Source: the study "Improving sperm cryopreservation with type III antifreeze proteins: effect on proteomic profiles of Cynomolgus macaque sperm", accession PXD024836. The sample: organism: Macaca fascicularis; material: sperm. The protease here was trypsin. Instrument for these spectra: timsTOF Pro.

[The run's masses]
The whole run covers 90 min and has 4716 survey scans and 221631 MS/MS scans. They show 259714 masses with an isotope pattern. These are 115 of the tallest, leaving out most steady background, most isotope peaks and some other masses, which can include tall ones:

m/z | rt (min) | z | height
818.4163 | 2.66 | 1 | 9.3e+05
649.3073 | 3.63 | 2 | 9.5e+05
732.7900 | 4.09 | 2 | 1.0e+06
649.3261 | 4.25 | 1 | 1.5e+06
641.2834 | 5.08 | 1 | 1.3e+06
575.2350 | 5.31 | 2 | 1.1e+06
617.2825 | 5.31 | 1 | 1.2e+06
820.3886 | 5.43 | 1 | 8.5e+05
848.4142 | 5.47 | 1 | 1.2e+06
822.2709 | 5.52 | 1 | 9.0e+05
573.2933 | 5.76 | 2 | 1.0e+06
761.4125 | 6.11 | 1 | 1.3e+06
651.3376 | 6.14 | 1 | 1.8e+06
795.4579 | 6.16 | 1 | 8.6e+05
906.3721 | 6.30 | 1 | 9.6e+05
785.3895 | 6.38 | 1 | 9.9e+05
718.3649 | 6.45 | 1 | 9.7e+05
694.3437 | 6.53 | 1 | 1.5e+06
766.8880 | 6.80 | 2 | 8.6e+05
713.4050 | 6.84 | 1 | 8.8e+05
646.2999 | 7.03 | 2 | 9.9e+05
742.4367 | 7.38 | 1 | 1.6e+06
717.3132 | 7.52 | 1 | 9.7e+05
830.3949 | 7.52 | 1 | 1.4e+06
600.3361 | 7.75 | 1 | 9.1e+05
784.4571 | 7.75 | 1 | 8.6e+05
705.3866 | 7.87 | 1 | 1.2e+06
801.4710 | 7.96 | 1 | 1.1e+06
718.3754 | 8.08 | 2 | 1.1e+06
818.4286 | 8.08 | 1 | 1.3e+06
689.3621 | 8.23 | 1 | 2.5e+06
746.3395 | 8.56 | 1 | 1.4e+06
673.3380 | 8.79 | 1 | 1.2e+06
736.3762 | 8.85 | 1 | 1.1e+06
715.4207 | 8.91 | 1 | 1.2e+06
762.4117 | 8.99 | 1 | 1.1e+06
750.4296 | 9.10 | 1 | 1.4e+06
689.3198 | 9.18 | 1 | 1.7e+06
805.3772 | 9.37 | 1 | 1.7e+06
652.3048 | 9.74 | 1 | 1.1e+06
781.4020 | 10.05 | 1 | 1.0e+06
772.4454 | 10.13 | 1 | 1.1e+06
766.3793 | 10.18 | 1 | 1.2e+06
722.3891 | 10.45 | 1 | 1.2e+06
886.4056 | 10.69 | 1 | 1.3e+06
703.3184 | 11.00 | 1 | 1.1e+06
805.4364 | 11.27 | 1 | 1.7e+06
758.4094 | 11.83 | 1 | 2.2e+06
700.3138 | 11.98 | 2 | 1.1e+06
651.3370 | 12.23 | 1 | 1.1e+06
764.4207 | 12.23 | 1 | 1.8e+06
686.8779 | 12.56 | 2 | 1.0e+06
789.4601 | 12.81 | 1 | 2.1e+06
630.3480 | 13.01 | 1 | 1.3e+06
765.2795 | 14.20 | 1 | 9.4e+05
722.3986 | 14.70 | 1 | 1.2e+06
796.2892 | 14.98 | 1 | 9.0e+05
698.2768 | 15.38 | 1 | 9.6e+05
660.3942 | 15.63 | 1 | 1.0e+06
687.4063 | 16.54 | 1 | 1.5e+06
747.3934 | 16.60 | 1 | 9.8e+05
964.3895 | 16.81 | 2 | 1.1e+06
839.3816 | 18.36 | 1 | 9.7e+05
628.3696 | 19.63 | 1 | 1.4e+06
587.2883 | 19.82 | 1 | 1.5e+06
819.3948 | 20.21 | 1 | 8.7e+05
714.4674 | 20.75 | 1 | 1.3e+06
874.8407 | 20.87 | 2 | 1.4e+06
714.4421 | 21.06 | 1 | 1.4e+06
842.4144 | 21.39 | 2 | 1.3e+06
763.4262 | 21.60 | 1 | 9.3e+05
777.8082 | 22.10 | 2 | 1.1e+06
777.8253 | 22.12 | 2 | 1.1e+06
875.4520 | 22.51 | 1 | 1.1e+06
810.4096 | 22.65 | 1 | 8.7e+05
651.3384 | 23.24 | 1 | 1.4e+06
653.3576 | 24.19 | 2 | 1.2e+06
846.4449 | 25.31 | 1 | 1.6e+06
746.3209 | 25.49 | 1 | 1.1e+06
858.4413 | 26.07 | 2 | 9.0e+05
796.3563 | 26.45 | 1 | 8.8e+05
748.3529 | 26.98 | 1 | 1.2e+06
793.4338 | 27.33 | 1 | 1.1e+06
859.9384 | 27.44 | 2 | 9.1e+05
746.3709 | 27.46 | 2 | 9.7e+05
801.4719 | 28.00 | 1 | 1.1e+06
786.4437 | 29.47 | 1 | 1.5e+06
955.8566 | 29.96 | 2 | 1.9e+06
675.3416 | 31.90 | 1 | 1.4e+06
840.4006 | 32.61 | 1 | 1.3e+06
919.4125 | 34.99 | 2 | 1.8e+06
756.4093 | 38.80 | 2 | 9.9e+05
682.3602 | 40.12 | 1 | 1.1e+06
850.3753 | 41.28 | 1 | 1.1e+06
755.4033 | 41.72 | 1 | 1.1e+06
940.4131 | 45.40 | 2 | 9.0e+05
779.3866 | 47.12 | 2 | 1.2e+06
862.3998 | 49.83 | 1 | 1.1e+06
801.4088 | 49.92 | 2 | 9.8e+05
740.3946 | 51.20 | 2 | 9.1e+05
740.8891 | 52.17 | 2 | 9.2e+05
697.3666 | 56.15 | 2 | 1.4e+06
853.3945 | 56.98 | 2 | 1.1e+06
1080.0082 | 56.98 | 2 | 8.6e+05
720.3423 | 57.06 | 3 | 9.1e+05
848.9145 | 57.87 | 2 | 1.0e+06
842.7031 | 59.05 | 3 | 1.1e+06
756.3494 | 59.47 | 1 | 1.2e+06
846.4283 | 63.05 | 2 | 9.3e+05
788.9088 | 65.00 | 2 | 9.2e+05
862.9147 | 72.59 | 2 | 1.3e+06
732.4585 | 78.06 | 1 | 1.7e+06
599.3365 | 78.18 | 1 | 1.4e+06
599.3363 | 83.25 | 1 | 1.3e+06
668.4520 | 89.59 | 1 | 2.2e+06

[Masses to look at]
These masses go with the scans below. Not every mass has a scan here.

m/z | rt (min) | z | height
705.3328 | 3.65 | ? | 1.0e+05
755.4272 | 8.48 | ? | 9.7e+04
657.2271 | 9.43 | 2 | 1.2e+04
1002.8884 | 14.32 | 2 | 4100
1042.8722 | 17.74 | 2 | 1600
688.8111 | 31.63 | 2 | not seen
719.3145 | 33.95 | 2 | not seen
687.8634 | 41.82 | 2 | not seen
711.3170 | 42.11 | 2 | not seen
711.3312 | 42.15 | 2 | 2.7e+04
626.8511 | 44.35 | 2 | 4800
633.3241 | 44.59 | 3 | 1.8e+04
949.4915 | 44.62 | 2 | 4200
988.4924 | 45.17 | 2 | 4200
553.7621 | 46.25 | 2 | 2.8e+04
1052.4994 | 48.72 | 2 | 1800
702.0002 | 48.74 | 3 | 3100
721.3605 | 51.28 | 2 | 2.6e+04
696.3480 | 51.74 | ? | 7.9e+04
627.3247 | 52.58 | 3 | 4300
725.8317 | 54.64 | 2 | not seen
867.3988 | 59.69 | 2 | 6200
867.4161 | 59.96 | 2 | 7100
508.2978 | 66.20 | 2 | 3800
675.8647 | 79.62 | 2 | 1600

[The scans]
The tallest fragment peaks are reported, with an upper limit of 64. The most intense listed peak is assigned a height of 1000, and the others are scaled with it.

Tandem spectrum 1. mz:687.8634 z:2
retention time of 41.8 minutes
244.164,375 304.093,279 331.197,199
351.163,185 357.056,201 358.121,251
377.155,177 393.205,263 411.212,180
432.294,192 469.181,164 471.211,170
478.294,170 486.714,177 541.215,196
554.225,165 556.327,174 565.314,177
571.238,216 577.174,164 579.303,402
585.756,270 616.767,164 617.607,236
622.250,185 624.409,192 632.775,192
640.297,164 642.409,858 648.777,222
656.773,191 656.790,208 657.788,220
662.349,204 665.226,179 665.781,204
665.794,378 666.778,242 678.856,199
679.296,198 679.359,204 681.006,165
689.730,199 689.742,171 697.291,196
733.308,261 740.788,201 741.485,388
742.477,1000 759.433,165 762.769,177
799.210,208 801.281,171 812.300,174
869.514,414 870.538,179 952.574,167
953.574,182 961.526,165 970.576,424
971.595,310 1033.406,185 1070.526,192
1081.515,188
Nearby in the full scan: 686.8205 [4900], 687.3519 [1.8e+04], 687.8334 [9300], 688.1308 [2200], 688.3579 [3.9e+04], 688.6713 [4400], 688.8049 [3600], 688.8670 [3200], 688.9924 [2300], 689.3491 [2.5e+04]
First choice: DMGTTQVPLATLK
Estimated probability: 55%
Peak labels: 642.409: y6; 741.485: y7; 970.576: y9; 304.093: b3; 733.308: b7; 624.409: y6-H2O; 952.574: y9-H2O; 678.856: precursor-H2O++; 679.359: precursor-NH3++; 953.574: y9-H2O M+1

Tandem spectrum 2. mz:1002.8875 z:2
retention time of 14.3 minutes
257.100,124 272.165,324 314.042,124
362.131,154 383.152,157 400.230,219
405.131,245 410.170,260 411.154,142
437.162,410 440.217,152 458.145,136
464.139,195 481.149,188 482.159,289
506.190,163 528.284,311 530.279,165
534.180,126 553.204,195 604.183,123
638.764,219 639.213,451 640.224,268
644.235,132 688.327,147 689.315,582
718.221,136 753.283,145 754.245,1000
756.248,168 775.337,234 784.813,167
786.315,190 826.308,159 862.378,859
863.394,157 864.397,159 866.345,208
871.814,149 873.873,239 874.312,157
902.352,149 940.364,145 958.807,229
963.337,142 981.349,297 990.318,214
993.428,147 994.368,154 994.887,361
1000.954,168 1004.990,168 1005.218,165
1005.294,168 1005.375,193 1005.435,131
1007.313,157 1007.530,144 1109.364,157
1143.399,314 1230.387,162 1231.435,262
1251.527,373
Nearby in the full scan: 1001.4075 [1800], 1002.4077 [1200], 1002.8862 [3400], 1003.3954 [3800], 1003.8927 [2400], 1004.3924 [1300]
First choice: DSAYDSDPEYSSC(cam)QQPR
Estimated probability: 99%
Peak labels: 272.165: y2; 400.230: y3; 528.284: y4; 688.327: y5; 775.337: y6; 862.378: y7; 1251.527: y10; 784.813: y13++; 866.345: y14++; 437.162: b4; 639.213: b6; 754.245: b7; 1143.399: b10; 534.180: b5-H2O; 994.368: precursor-NH3++; 481.149: internal-YDSD

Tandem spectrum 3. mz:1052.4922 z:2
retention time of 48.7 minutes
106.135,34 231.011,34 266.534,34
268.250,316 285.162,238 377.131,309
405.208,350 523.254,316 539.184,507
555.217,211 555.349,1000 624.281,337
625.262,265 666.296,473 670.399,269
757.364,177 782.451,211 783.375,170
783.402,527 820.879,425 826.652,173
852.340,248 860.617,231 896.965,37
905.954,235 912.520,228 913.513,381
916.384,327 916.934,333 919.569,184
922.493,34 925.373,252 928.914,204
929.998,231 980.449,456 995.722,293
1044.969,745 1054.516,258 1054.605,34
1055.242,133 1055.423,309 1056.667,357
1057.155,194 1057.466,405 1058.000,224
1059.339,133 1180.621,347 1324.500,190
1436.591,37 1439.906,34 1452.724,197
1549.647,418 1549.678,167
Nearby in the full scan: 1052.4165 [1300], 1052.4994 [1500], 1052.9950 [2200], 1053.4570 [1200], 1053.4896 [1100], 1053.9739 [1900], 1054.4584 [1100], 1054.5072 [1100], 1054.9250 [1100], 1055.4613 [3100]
First choice: C(cam)SQYLC(cam)IMHEINPPITK
Estimated probability: 90%
Peak labels: 555.349: y5; 782.451: y7; 1452.724: y12; 783.402: y13++; 539.184: b4; 925.373: b7; 1549.647: b12; 928.914: b15++; 405.208: internal-QYL

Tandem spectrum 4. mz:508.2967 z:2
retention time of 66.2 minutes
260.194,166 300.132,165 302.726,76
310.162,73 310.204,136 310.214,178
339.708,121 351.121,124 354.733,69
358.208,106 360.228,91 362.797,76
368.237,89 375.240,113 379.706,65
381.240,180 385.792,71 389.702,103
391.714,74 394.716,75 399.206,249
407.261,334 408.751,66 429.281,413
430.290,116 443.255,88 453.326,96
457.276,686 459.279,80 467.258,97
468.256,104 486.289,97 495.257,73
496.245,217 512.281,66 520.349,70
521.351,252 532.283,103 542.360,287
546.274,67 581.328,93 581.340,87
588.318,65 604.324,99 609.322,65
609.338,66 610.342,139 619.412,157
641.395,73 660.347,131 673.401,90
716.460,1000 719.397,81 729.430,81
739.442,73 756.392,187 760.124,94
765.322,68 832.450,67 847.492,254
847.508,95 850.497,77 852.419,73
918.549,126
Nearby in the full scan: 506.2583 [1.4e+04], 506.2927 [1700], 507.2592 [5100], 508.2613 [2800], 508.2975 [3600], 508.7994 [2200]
First choice: PAMPVIFIK
Estimated probability: 99%
Peak labels: 260.194: y2; 407.261: y3; 520.349: y4; 619.412: y5; 310.214: y5++; 716.460: y6; 847.508: y7; 918.549: y8; 300.132: b3; 496.245: b5; 609.338: b6; 756.392: b7; 581.340: a6; 360.228: internal-VIF; 399.206: internal-AMPV; 457.276: internal-PVIF

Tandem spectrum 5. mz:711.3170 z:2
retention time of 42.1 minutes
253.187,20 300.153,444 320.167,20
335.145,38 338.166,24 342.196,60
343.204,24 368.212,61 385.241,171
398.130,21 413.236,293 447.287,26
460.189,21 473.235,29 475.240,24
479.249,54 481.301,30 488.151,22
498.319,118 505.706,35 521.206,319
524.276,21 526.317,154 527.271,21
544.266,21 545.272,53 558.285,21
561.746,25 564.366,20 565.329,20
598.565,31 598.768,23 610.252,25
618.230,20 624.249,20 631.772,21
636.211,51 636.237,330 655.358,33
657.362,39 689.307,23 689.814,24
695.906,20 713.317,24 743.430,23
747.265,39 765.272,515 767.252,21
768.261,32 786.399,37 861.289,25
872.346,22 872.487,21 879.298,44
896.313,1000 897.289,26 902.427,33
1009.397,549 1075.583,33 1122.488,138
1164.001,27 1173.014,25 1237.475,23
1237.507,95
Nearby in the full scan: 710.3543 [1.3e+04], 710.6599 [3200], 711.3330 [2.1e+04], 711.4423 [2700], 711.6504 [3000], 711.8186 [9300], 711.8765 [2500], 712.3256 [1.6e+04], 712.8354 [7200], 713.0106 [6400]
First choice: ALDLLMEDGEC(cam)R
Estimated probability: 99%
Peak labels: 335.145: y2; 521.206: y4; 636.237: y5; 765.272: y6; 896.313: y7; 1009.397: y8; 1122.488: y9; 561.746: y9++; 1237.507: y10; 300.153: b3; 413.236: b4; 526.317: b5; 657.362: b6; 786.399: b7; 618.230: y5-H2O; 747.265: y6-H2O; 879.298: y7-NH3; 610.252: y10-H2O++; 385.241: a4; 342.196: internal-LDL; 473.235: internal-DLLM

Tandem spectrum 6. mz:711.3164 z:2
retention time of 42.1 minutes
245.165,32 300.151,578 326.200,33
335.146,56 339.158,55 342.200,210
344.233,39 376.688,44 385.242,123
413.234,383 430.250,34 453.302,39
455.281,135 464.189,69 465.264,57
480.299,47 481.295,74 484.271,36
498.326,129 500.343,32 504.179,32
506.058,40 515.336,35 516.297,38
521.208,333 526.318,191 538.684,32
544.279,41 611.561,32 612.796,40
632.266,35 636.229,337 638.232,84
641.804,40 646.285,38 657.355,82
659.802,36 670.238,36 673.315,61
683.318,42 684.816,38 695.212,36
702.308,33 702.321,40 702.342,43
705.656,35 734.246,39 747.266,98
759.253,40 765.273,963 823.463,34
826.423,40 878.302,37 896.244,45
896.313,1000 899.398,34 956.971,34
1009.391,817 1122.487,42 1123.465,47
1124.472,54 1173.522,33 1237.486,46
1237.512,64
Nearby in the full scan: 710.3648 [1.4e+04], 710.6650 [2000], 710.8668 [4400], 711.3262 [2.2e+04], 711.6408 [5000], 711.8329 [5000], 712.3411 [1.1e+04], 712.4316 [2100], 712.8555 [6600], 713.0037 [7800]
Same precursor as scan 5 and at about the same time. Shared peaks include that scan's y2, y4, y5, y6, y7, y8, y9 and y10.
First choice: ALDLLMEDGEC(cam)R
Estimated probability: 99%
Peak labels: 335.146: y2; 464.189: y3; 521.208: y4; 636.229: y5; 765.273: y6; 896.313: y7; 1009.391: y8; 1122.487: y9; 1237.512: y10; 300.151: b3; 413.234: b4; 526.318: b5; 657.355: b6; 504.179: y4-NH3; 747.266: y6-H2O; 878.302: y7-H2O; 385.242: a4; 498.326: a5; 702.321: precursor-H2O++; 342.200: internal-LDL; 455.281: internal-LDLL

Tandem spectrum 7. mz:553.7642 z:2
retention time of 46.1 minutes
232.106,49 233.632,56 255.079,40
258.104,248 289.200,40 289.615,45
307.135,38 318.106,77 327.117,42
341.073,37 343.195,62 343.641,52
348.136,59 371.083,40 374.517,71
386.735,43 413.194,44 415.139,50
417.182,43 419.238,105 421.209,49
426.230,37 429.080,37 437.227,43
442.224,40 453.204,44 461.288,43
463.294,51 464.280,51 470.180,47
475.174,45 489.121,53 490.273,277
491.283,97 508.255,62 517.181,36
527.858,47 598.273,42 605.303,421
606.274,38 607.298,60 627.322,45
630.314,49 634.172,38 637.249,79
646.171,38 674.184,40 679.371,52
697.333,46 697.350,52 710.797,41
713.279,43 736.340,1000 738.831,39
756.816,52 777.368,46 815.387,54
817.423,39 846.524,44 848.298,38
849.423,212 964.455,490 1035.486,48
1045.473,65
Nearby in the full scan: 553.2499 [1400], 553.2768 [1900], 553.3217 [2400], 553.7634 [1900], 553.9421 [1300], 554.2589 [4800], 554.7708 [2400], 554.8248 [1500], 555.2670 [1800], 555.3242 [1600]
First choice: AADIMDAMLR
Estimated probability: 99%
Peak labels: 419.238: y3; 490.273: y4; 605.303: y5; 736.340: y6; 849.423: y7; 964.455: y8; 1035.486: y9; 258.104: b3; 318.106: internal-MDA

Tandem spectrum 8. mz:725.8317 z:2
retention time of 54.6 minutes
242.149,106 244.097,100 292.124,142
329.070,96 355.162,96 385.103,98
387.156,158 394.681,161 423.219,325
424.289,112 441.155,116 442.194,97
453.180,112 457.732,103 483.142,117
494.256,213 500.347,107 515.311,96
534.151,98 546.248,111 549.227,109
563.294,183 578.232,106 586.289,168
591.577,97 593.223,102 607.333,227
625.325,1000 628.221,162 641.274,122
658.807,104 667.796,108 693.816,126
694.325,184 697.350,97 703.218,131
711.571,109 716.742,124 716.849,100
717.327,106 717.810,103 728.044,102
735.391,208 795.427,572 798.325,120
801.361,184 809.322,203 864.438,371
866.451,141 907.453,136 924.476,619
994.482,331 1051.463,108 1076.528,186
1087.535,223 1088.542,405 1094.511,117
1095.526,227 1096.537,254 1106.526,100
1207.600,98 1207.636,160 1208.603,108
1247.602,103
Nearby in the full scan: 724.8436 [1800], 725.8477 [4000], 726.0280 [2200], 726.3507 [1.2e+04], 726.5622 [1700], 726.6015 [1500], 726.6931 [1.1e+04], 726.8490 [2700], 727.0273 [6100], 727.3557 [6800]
First choice: TDM(ox)YEGLPFFSK
Estimated probability: 90%
Peak labels: 625.325: y5; 795.427: y7; 924.476: y8; 1087.535: y9; 607.333: y5-H2O; 907.453: y8-NH3; 717.327: precursor-NH3++

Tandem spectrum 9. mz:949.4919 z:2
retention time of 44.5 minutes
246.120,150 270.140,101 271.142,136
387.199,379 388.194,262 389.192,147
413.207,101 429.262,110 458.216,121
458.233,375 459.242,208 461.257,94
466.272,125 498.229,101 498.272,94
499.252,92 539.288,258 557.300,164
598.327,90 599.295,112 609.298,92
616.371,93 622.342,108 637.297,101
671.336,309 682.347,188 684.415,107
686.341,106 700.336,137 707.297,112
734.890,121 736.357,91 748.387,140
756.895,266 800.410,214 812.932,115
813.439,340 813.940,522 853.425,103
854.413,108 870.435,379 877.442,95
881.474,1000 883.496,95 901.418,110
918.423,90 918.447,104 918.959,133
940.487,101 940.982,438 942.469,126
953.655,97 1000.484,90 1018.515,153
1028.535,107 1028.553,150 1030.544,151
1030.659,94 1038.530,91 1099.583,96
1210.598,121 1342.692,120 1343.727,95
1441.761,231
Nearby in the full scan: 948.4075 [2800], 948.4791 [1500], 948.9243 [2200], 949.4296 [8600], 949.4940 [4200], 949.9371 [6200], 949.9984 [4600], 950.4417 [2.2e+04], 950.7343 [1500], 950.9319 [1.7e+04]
First choice: SWLAVNQAFPVSNTHVK
Estimated probability: 99%
Peak labels: 598.327: y5; 881.474: y8; 1028.553: y9; 1099.583: y10; 671.336: y12++; 812.932: y15++; 387.199: b3; 458.233: b4; 557.300: b5; 870.435: b8; 466.272: y4-H2O; 1210.598: y11-NH3; 539.288: b5-H2O; 1000.484: b9-NH3; 246.120: a2; 940.487: precursor-H2O++; 940.982: precursor-NH3++; 413.207: internal-AVNQ

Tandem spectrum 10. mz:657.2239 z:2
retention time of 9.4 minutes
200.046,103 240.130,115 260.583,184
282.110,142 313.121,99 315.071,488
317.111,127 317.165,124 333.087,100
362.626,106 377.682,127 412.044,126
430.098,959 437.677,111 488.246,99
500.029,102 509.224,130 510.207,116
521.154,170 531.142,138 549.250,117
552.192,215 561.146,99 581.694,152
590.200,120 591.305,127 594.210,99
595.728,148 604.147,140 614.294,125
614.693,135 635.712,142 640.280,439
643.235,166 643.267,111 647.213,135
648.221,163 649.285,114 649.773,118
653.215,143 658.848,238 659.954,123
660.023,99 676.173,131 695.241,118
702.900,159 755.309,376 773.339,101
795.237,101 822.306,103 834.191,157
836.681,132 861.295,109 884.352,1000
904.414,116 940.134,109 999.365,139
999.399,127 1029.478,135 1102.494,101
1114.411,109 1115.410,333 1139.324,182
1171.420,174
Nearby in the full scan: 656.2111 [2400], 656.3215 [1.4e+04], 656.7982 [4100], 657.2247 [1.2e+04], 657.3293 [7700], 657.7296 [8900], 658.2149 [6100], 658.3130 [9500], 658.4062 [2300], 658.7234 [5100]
First choice: C(cam)GD(-h2o)DEDC(cam)FTGR
Estimated probability: 70%
Peak labels: 640.280: y5; 755.309: y6; 884.352: y7; 999.365: y8; 315.071: b3; 430.098: b4; 834.191: b7; 1139.324: b10; 200.046: b2-H2O; 648.221: precursor-H2O++

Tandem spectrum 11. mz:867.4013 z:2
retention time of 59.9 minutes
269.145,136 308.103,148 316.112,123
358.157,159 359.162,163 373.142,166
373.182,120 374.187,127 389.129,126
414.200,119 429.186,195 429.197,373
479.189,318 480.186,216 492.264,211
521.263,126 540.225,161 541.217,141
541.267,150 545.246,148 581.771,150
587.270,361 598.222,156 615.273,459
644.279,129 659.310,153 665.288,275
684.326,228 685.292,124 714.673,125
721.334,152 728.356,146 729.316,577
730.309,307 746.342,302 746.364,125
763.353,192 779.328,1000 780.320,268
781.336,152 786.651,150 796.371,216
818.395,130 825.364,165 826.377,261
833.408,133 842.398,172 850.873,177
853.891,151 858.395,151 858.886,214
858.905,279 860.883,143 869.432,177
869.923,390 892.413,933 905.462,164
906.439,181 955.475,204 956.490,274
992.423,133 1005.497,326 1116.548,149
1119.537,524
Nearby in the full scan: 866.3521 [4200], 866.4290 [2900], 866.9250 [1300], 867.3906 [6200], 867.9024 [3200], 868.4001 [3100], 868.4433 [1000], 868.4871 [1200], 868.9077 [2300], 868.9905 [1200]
First choice: IEDAWNIINSVC(cam)DGK
Estimated probability: 99%
Peak labels: 479.189: y4; 665.288: y6; 779.328: y7; 892.413: y8; 1005.497: y9; 1119.537: y10; 746.342: y13++; 358.157: b3; 429.197: b4; 615.273: b5; 729.316: b6; 842.398: b7; 955.475: b8; 858.395: precursor-H2O++; 858.886: precursor-NH3++; 316.112: internal-EDA

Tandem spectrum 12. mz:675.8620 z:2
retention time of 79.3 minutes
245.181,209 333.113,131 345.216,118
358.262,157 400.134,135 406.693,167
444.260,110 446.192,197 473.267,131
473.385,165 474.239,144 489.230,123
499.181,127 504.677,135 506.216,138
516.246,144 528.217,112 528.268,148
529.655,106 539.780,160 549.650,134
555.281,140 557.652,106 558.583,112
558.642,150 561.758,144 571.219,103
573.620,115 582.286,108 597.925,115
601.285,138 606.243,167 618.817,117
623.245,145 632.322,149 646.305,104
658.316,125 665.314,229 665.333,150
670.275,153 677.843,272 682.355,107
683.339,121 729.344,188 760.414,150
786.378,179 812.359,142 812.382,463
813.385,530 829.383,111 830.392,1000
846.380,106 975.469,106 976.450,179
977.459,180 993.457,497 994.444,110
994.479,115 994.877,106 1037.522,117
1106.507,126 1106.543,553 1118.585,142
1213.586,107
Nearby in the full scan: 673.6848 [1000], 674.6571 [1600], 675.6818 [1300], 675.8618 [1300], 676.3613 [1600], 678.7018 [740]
First choice: FPGAVEGATYILL
Estimated probability: 75%
Peak labels: 245.181: y2; 358.262: y3; 601.285: b6; 658.316: b7; 729.344: b8; 830.392: b9; 993.457: b10; 1106.543: b11; 812.382: b9-H2O; 975.469: b10-H2O

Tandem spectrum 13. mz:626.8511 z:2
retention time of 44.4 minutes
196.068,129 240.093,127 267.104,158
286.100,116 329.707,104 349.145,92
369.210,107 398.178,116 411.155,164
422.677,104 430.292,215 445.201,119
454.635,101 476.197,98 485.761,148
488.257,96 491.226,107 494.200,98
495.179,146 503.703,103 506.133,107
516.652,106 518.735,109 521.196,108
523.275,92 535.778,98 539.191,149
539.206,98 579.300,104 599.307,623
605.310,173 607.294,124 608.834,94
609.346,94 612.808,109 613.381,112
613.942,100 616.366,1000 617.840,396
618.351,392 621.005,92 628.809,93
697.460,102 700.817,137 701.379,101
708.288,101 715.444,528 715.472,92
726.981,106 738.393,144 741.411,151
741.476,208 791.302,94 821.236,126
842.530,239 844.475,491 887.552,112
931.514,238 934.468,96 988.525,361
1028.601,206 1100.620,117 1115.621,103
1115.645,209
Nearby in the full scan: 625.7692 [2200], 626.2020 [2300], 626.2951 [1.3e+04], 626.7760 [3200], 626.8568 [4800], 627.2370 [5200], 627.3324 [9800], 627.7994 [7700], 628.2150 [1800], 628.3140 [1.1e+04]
First choice: HSWTIPTLGLK
Estimated probability: 65%
Peak labels: 741.476: y7; 842.530: y8; 1028.601: y9; 1115.645: y10; 607.294: b5-H2O; 488.257: b9-H2O++; 617.840: precursor-H2O++; 618.351: precursor-NH3++

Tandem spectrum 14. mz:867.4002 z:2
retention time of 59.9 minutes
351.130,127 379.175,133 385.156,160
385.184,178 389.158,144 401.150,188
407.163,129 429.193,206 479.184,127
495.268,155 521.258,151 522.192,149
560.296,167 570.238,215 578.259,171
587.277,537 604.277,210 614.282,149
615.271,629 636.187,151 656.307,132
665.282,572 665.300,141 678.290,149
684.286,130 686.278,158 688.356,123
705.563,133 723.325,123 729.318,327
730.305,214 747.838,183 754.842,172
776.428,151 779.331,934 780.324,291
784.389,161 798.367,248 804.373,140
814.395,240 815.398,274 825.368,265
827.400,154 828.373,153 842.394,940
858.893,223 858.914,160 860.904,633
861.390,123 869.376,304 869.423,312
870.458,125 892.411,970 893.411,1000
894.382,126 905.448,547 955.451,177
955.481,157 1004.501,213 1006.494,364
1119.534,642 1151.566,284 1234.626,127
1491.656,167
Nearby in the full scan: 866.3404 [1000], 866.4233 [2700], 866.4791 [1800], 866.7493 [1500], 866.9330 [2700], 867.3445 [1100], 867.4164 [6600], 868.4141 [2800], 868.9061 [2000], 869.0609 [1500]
Same precursor as scan 11 and at about the same time. The peaks in common include scan 11's b6, b7, b8, y4, y6, y7, y8 and y10.
First choice: IEDAWNIINSVC(cam)DGK
Estimated probability: 99%
Peak labels: 479.184: y4; 578.259: y5; 665.300: y6; 779.331: y7; 892.411: y8; 1119.534: y10; 1491.656: y13; 429.193: b4; 615.271: b5; 729.318: b6; 842.394: b7; 955.481: b8; 825.368: b7-NH3; 587.277: a5; 858.893: precursor-NH3++; 893.411: y8 M+1

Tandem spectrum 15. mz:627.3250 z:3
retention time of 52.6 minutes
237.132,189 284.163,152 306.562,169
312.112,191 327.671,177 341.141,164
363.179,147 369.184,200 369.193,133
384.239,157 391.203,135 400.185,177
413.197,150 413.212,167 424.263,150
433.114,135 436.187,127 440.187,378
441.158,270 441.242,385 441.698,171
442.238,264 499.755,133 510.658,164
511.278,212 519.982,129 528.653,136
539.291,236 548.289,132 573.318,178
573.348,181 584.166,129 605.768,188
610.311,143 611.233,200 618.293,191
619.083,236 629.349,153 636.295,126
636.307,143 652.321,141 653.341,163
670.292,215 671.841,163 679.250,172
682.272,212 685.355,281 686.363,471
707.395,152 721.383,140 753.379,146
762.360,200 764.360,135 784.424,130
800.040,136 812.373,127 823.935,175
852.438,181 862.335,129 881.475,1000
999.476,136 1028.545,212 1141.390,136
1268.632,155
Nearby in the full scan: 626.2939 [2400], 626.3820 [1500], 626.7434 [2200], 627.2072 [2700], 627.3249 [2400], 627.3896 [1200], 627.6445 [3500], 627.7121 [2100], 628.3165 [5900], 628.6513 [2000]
First choice: S(-h2o)WLAVNQAFPVSNTHVK
Estimated probability: 35%
Peak labels: 685.355: y6; 784.424: y7; 881.475: y8; 441.242: y8++; 1028.545: y9; 369.193: b3; 539.291: b5; 653.341: b6; 852.438: b8; 636.307: b6-NH3; 764.360: b7-NH3; 413.212: internal-AVNQ; 440.187: internal-SNTH

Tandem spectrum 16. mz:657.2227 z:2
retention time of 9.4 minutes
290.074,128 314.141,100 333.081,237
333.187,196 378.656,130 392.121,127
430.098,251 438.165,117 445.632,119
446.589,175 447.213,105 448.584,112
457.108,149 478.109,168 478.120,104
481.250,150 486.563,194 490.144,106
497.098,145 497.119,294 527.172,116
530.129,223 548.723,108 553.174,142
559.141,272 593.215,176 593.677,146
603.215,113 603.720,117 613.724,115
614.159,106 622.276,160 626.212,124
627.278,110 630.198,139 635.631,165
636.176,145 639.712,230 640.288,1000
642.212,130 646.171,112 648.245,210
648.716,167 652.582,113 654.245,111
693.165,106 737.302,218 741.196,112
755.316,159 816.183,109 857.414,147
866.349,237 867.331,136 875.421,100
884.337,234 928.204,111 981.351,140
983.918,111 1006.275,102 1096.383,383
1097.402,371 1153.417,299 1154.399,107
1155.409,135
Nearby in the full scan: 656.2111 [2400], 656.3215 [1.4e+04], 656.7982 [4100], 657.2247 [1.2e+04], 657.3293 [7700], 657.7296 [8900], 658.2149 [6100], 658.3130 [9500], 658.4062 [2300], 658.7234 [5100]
First choice: C(cam)GDDED(-h2o)C(cam)FTGR
Estimated probability: 35%
Next best: C(cam)GDDE(-h2o)DC(cam)FTGR (30%); C(cam)GDD(-h2o)EDC(cam)FTGR (15%); C(cam)GD(-h2o)DEDC(cam)FTGR (5%)
Peak labels (first sequence): 333.187: y3; 640.288: y5; 737.302: y6; 866.349: y7; 1096.383: y9; 1153.417: y10; 333.081: b3; 622.276: y5-H2O; 430.098: b4-H2O; 559.141: b5-H2O; 816.183: b7-H2O; 648.716: precursor-NH3++

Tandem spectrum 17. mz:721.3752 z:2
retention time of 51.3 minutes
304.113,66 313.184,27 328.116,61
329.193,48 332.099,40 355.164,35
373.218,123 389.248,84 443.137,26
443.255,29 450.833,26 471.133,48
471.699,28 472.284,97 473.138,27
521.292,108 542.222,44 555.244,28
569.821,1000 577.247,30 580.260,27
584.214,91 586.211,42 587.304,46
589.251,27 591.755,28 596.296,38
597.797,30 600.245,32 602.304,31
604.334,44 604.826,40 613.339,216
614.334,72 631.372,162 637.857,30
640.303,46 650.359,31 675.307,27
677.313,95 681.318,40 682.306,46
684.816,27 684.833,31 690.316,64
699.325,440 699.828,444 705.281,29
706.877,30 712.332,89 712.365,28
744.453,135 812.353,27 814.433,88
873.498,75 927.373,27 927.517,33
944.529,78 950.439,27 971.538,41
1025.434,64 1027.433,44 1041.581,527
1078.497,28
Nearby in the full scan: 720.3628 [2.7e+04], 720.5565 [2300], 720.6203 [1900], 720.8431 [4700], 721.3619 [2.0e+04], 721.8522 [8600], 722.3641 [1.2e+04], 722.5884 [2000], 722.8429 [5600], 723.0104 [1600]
First choice: TDSPPAEILELTR
Estimated probability: 99%
Peak labels: 389.248: y3; 631.372: y5; 744.453: y6; 873.498: y7; 944.529: y8; 1041.581: y9; 521.292: y9++; 569.821: y10++; 613.339: y11++; 304.113: b3; 614.334: y5-NH3; 927.517: y8-NH3; 604.334: y11-H2O++; 604.826: y11-NH3++; 712.365: precursor-H2O++

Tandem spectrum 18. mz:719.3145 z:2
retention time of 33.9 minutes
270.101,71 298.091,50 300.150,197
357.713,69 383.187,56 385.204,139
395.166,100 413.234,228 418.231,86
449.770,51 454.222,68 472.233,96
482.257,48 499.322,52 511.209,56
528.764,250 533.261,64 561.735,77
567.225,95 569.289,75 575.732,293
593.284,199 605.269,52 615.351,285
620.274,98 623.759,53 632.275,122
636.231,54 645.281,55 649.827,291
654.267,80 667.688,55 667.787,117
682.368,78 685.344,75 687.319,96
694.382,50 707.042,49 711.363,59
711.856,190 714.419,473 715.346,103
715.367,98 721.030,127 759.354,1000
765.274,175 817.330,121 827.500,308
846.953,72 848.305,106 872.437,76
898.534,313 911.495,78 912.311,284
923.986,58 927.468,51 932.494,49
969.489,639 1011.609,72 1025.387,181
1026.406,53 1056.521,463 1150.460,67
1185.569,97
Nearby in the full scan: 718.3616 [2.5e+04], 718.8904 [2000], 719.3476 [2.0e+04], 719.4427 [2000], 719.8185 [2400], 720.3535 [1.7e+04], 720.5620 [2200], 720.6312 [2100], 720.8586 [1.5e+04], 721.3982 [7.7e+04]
Against scan 5, this peptide measures about 15.99 Da heavier. Recurring here: that scan's b3, b4, y5 and y6. Moved by the same mass: that scan's y7 to 912.311, y8 to 1025.387.
First choice: ALDLLM(ox)EDGEC(cam)R
Estimated probability: 90%
Peak labels: 636.231: y5; 765.274: y6; 912.311: y7; 1025.387: y8; 300.150: b3; 413.234: b4; 848.305: y7-CH4SO

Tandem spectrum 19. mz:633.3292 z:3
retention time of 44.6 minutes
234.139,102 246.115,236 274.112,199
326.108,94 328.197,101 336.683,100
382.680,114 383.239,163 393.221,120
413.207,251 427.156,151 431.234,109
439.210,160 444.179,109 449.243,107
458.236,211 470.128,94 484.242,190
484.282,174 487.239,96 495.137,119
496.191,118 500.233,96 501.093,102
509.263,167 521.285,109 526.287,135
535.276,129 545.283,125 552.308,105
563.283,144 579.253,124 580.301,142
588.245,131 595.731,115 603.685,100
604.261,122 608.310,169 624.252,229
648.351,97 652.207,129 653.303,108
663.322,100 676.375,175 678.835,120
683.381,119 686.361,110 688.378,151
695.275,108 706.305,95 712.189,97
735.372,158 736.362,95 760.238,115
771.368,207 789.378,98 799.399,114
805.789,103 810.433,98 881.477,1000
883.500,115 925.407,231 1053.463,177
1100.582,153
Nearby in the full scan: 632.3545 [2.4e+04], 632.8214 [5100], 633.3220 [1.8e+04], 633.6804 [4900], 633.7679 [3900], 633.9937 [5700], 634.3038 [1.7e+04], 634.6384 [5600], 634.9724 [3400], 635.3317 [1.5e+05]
First choice: SWLAVNQAFPVSNTHVK
Estimated probability: 90%
Peak labels: 383.239: y3; 484.282: y4; 881.477: y8; 274.112: b2; 458.236: b4; 799.399: b7

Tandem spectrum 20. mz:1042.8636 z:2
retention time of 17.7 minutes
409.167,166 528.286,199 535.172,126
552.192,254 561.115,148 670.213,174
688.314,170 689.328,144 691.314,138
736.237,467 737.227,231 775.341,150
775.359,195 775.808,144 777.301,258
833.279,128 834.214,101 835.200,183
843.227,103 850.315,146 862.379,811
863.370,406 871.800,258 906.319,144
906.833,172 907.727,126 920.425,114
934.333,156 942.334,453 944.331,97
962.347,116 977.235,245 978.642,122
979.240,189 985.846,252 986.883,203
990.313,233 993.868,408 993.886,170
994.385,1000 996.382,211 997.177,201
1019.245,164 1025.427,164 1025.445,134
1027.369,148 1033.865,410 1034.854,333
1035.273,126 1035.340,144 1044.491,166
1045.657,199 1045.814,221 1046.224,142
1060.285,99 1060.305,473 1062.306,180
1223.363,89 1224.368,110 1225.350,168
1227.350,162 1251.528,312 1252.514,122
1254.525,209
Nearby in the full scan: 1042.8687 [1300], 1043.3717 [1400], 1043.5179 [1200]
Compared with scan 2, the neutral mass is about 79.95 Da heavier. Shared peaks include that scan's y4, y5, y7 and y10. Shifted by that mass, divided by the ion's charge: that scan's b7 to 834.214, b10 to 1223.363, y14++ to 906.319.
First choice: DSAYDS(ph)DPEYSSC(cam)QQPR
Estimated probability: 98%
Peak labels: 528.286: y4; 688.314: y5; 775.359: y6; 862.379: y7; 1025.445: y8; 1251.528: y10; 906.319: y14++; 552.192: b5; 834.214: b7; 1060.305: b9; 1223.363: b10; 775.808: y13-H3PO4++; 736.237: b7-H3PO4; 833.279: b8-H3PO4; 962.347: b9-H3PO4; 993.886: precursor-H3PO4++; 1033.865: precursor-H2O++; 561.115: internal-YDS(ph)D; 1224.368: b10 M+1

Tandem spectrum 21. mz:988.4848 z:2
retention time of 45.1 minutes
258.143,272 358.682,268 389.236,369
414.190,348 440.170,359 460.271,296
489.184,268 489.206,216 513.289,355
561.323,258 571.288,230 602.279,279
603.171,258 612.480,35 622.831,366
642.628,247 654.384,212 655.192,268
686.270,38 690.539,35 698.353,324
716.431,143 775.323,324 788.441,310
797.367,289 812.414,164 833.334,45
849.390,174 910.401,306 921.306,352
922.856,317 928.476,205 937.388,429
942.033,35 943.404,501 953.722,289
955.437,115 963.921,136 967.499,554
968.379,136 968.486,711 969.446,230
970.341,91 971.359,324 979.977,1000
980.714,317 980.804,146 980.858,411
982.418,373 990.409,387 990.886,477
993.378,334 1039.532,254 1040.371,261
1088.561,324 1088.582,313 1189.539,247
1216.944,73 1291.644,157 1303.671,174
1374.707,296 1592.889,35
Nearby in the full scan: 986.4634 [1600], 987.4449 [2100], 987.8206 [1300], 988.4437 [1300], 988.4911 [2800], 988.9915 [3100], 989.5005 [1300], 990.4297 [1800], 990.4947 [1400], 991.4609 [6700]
First choice: VMEEIASQEK(carb)NITALEK
Estimated probability: 90%
Peak labels: 389.236: y3; 460.271: y4; 561.323: y5; 788.441: y7; 1088.582: y9; 1303.671: y11; 1374.707: y12; 602.279: b5; 258.143: y2-H2O; 979.977: precursor-NH3++

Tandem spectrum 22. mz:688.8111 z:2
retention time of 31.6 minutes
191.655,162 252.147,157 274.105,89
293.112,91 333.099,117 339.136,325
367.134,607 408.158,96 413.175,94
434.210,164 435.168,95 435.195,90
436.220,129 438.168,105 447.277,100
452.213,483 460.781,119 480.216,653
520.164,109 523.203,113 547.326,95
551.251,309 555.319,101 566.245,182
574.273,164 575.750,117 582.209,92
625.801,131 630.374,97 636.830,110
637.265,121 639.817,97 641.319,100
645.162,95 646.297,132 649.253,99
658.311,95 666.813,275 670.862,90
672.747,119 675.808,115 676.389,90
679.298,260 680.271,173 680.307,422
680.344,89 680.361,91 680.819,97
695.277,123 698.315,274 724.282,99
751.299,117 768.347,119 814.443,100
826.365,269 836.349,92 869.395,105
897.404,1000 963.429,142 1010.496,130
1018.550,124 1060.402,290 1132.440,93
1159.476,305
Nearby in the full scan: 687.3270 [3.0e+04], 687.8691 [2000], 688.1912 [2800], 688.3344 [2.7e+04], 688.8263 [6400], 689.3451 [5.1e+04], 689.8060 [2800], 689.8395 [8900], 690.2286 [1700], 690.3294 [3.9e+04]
First choice: GGDHLAFSC(cam)DVAK
Estimated probability: 99%
Peak labels: 679.298: y6; 826.365: y7; 897.404: y8; 1010.496: y9; 574.273: y10++; 367.134: b4; 480.216: b5; 551.251: b6; 698.315: b7; 1060.402: b10; 1159.476: b11; 339.136: a4; 680.307: precursor-NH3++

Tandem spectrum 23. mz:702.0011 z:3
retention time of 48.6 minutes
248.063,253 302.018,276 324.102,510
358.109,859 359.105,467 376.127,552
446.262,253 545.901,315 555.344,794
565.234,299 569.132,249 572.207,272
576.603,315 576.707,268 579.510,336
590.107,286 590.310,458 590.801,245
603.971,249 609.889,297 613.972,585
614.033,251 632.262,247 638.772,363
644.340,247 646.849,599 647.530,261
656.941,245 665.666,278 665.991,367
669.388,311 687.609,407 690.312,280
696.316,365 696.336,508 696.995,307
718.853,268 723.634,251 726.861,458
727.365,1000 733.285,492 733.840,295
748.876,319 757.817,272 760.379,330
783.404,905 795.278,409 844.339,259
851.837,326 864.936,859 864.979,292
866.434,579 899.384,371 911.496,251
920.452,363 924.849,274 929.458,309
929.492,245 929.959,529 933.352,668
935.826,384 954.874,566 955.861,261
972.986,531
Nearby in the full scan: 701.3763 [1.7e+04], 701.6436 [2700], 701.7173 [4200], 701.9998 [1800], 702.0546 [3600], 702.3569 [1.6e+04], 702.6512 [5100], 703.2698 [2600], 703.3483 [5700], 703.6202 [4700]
First choice: C(cam)SQYLC(cam)IMHEINPPITK
Estimated probability: 90%
Peak labels: 555.344: y5; 669.388: y6; 590.310: y10++; 646.849: y11++; 726.861: y12++; 783.404: y13++; 864.936: y14++; 376.127: b3; 920.452: y15-NH3++; 358.109: b3-H2O; 795.278: b6-NH3; 696.316: precursor-NH3+++

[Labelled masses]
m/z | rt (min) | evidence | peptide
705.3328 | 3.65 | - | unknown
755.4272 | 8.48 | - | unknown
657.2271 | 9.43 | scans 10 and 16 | C(cam)GD(-h2o)DEDC(cam)FTGR (uncertain)
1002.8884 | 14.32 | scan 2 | DSAYDSDPEYSSC(cam)QQPR
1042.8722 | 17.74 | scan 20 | DSAYDS(ph)DPEYSSC(cam)QQPR
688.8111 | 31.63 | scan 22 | GGDHLAFSC(cam)DVAK
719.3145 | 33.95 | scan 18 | ALDLLM(ox)EDGEC(cam)R
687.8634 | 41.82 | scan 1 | DMGTTQVPLATLK (uncertain)
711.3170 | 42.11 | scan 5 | ALDLLMEDGEC(cam)R
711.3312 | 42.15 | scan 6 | ALDLLMEDGEC(cam)R
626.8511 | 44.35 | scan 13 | HSWTIPTLGLK (uncertain)
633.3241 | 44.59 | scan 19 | SWLAVNQAFPVSNTHVK
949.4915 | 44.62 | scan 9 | SWLAVNQAFPVSNTHVK
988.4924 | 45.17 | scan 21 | VMEEIASQEK(carb)NITALEK
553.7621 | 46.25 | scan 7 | AADIMDAMLR
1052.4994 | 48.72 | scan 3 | C(cam)SQYLC(cam)IMHEINPPITK
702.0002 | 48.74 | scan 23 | C(cam)SQYLC(cam)IMHEINPPITK
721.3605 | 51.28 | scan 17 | TDSPPAEILELTR
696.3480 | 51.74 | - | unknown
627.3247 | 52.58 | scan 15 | S(-h2o)WLAVNQAFPVSNTHVK (only a guess)
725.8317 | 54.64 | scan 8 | TDM(ox)YEGLPFFSK
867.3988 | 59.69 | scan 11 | IEDAWNIINSVC(cam)DGK
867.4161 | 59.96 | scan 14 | IEDAWNIINSVC(cam)DGK
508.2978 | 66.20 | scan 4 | PAMPVIFIK
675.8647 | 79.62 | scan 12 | FPGAVEGATYILL (uncertain)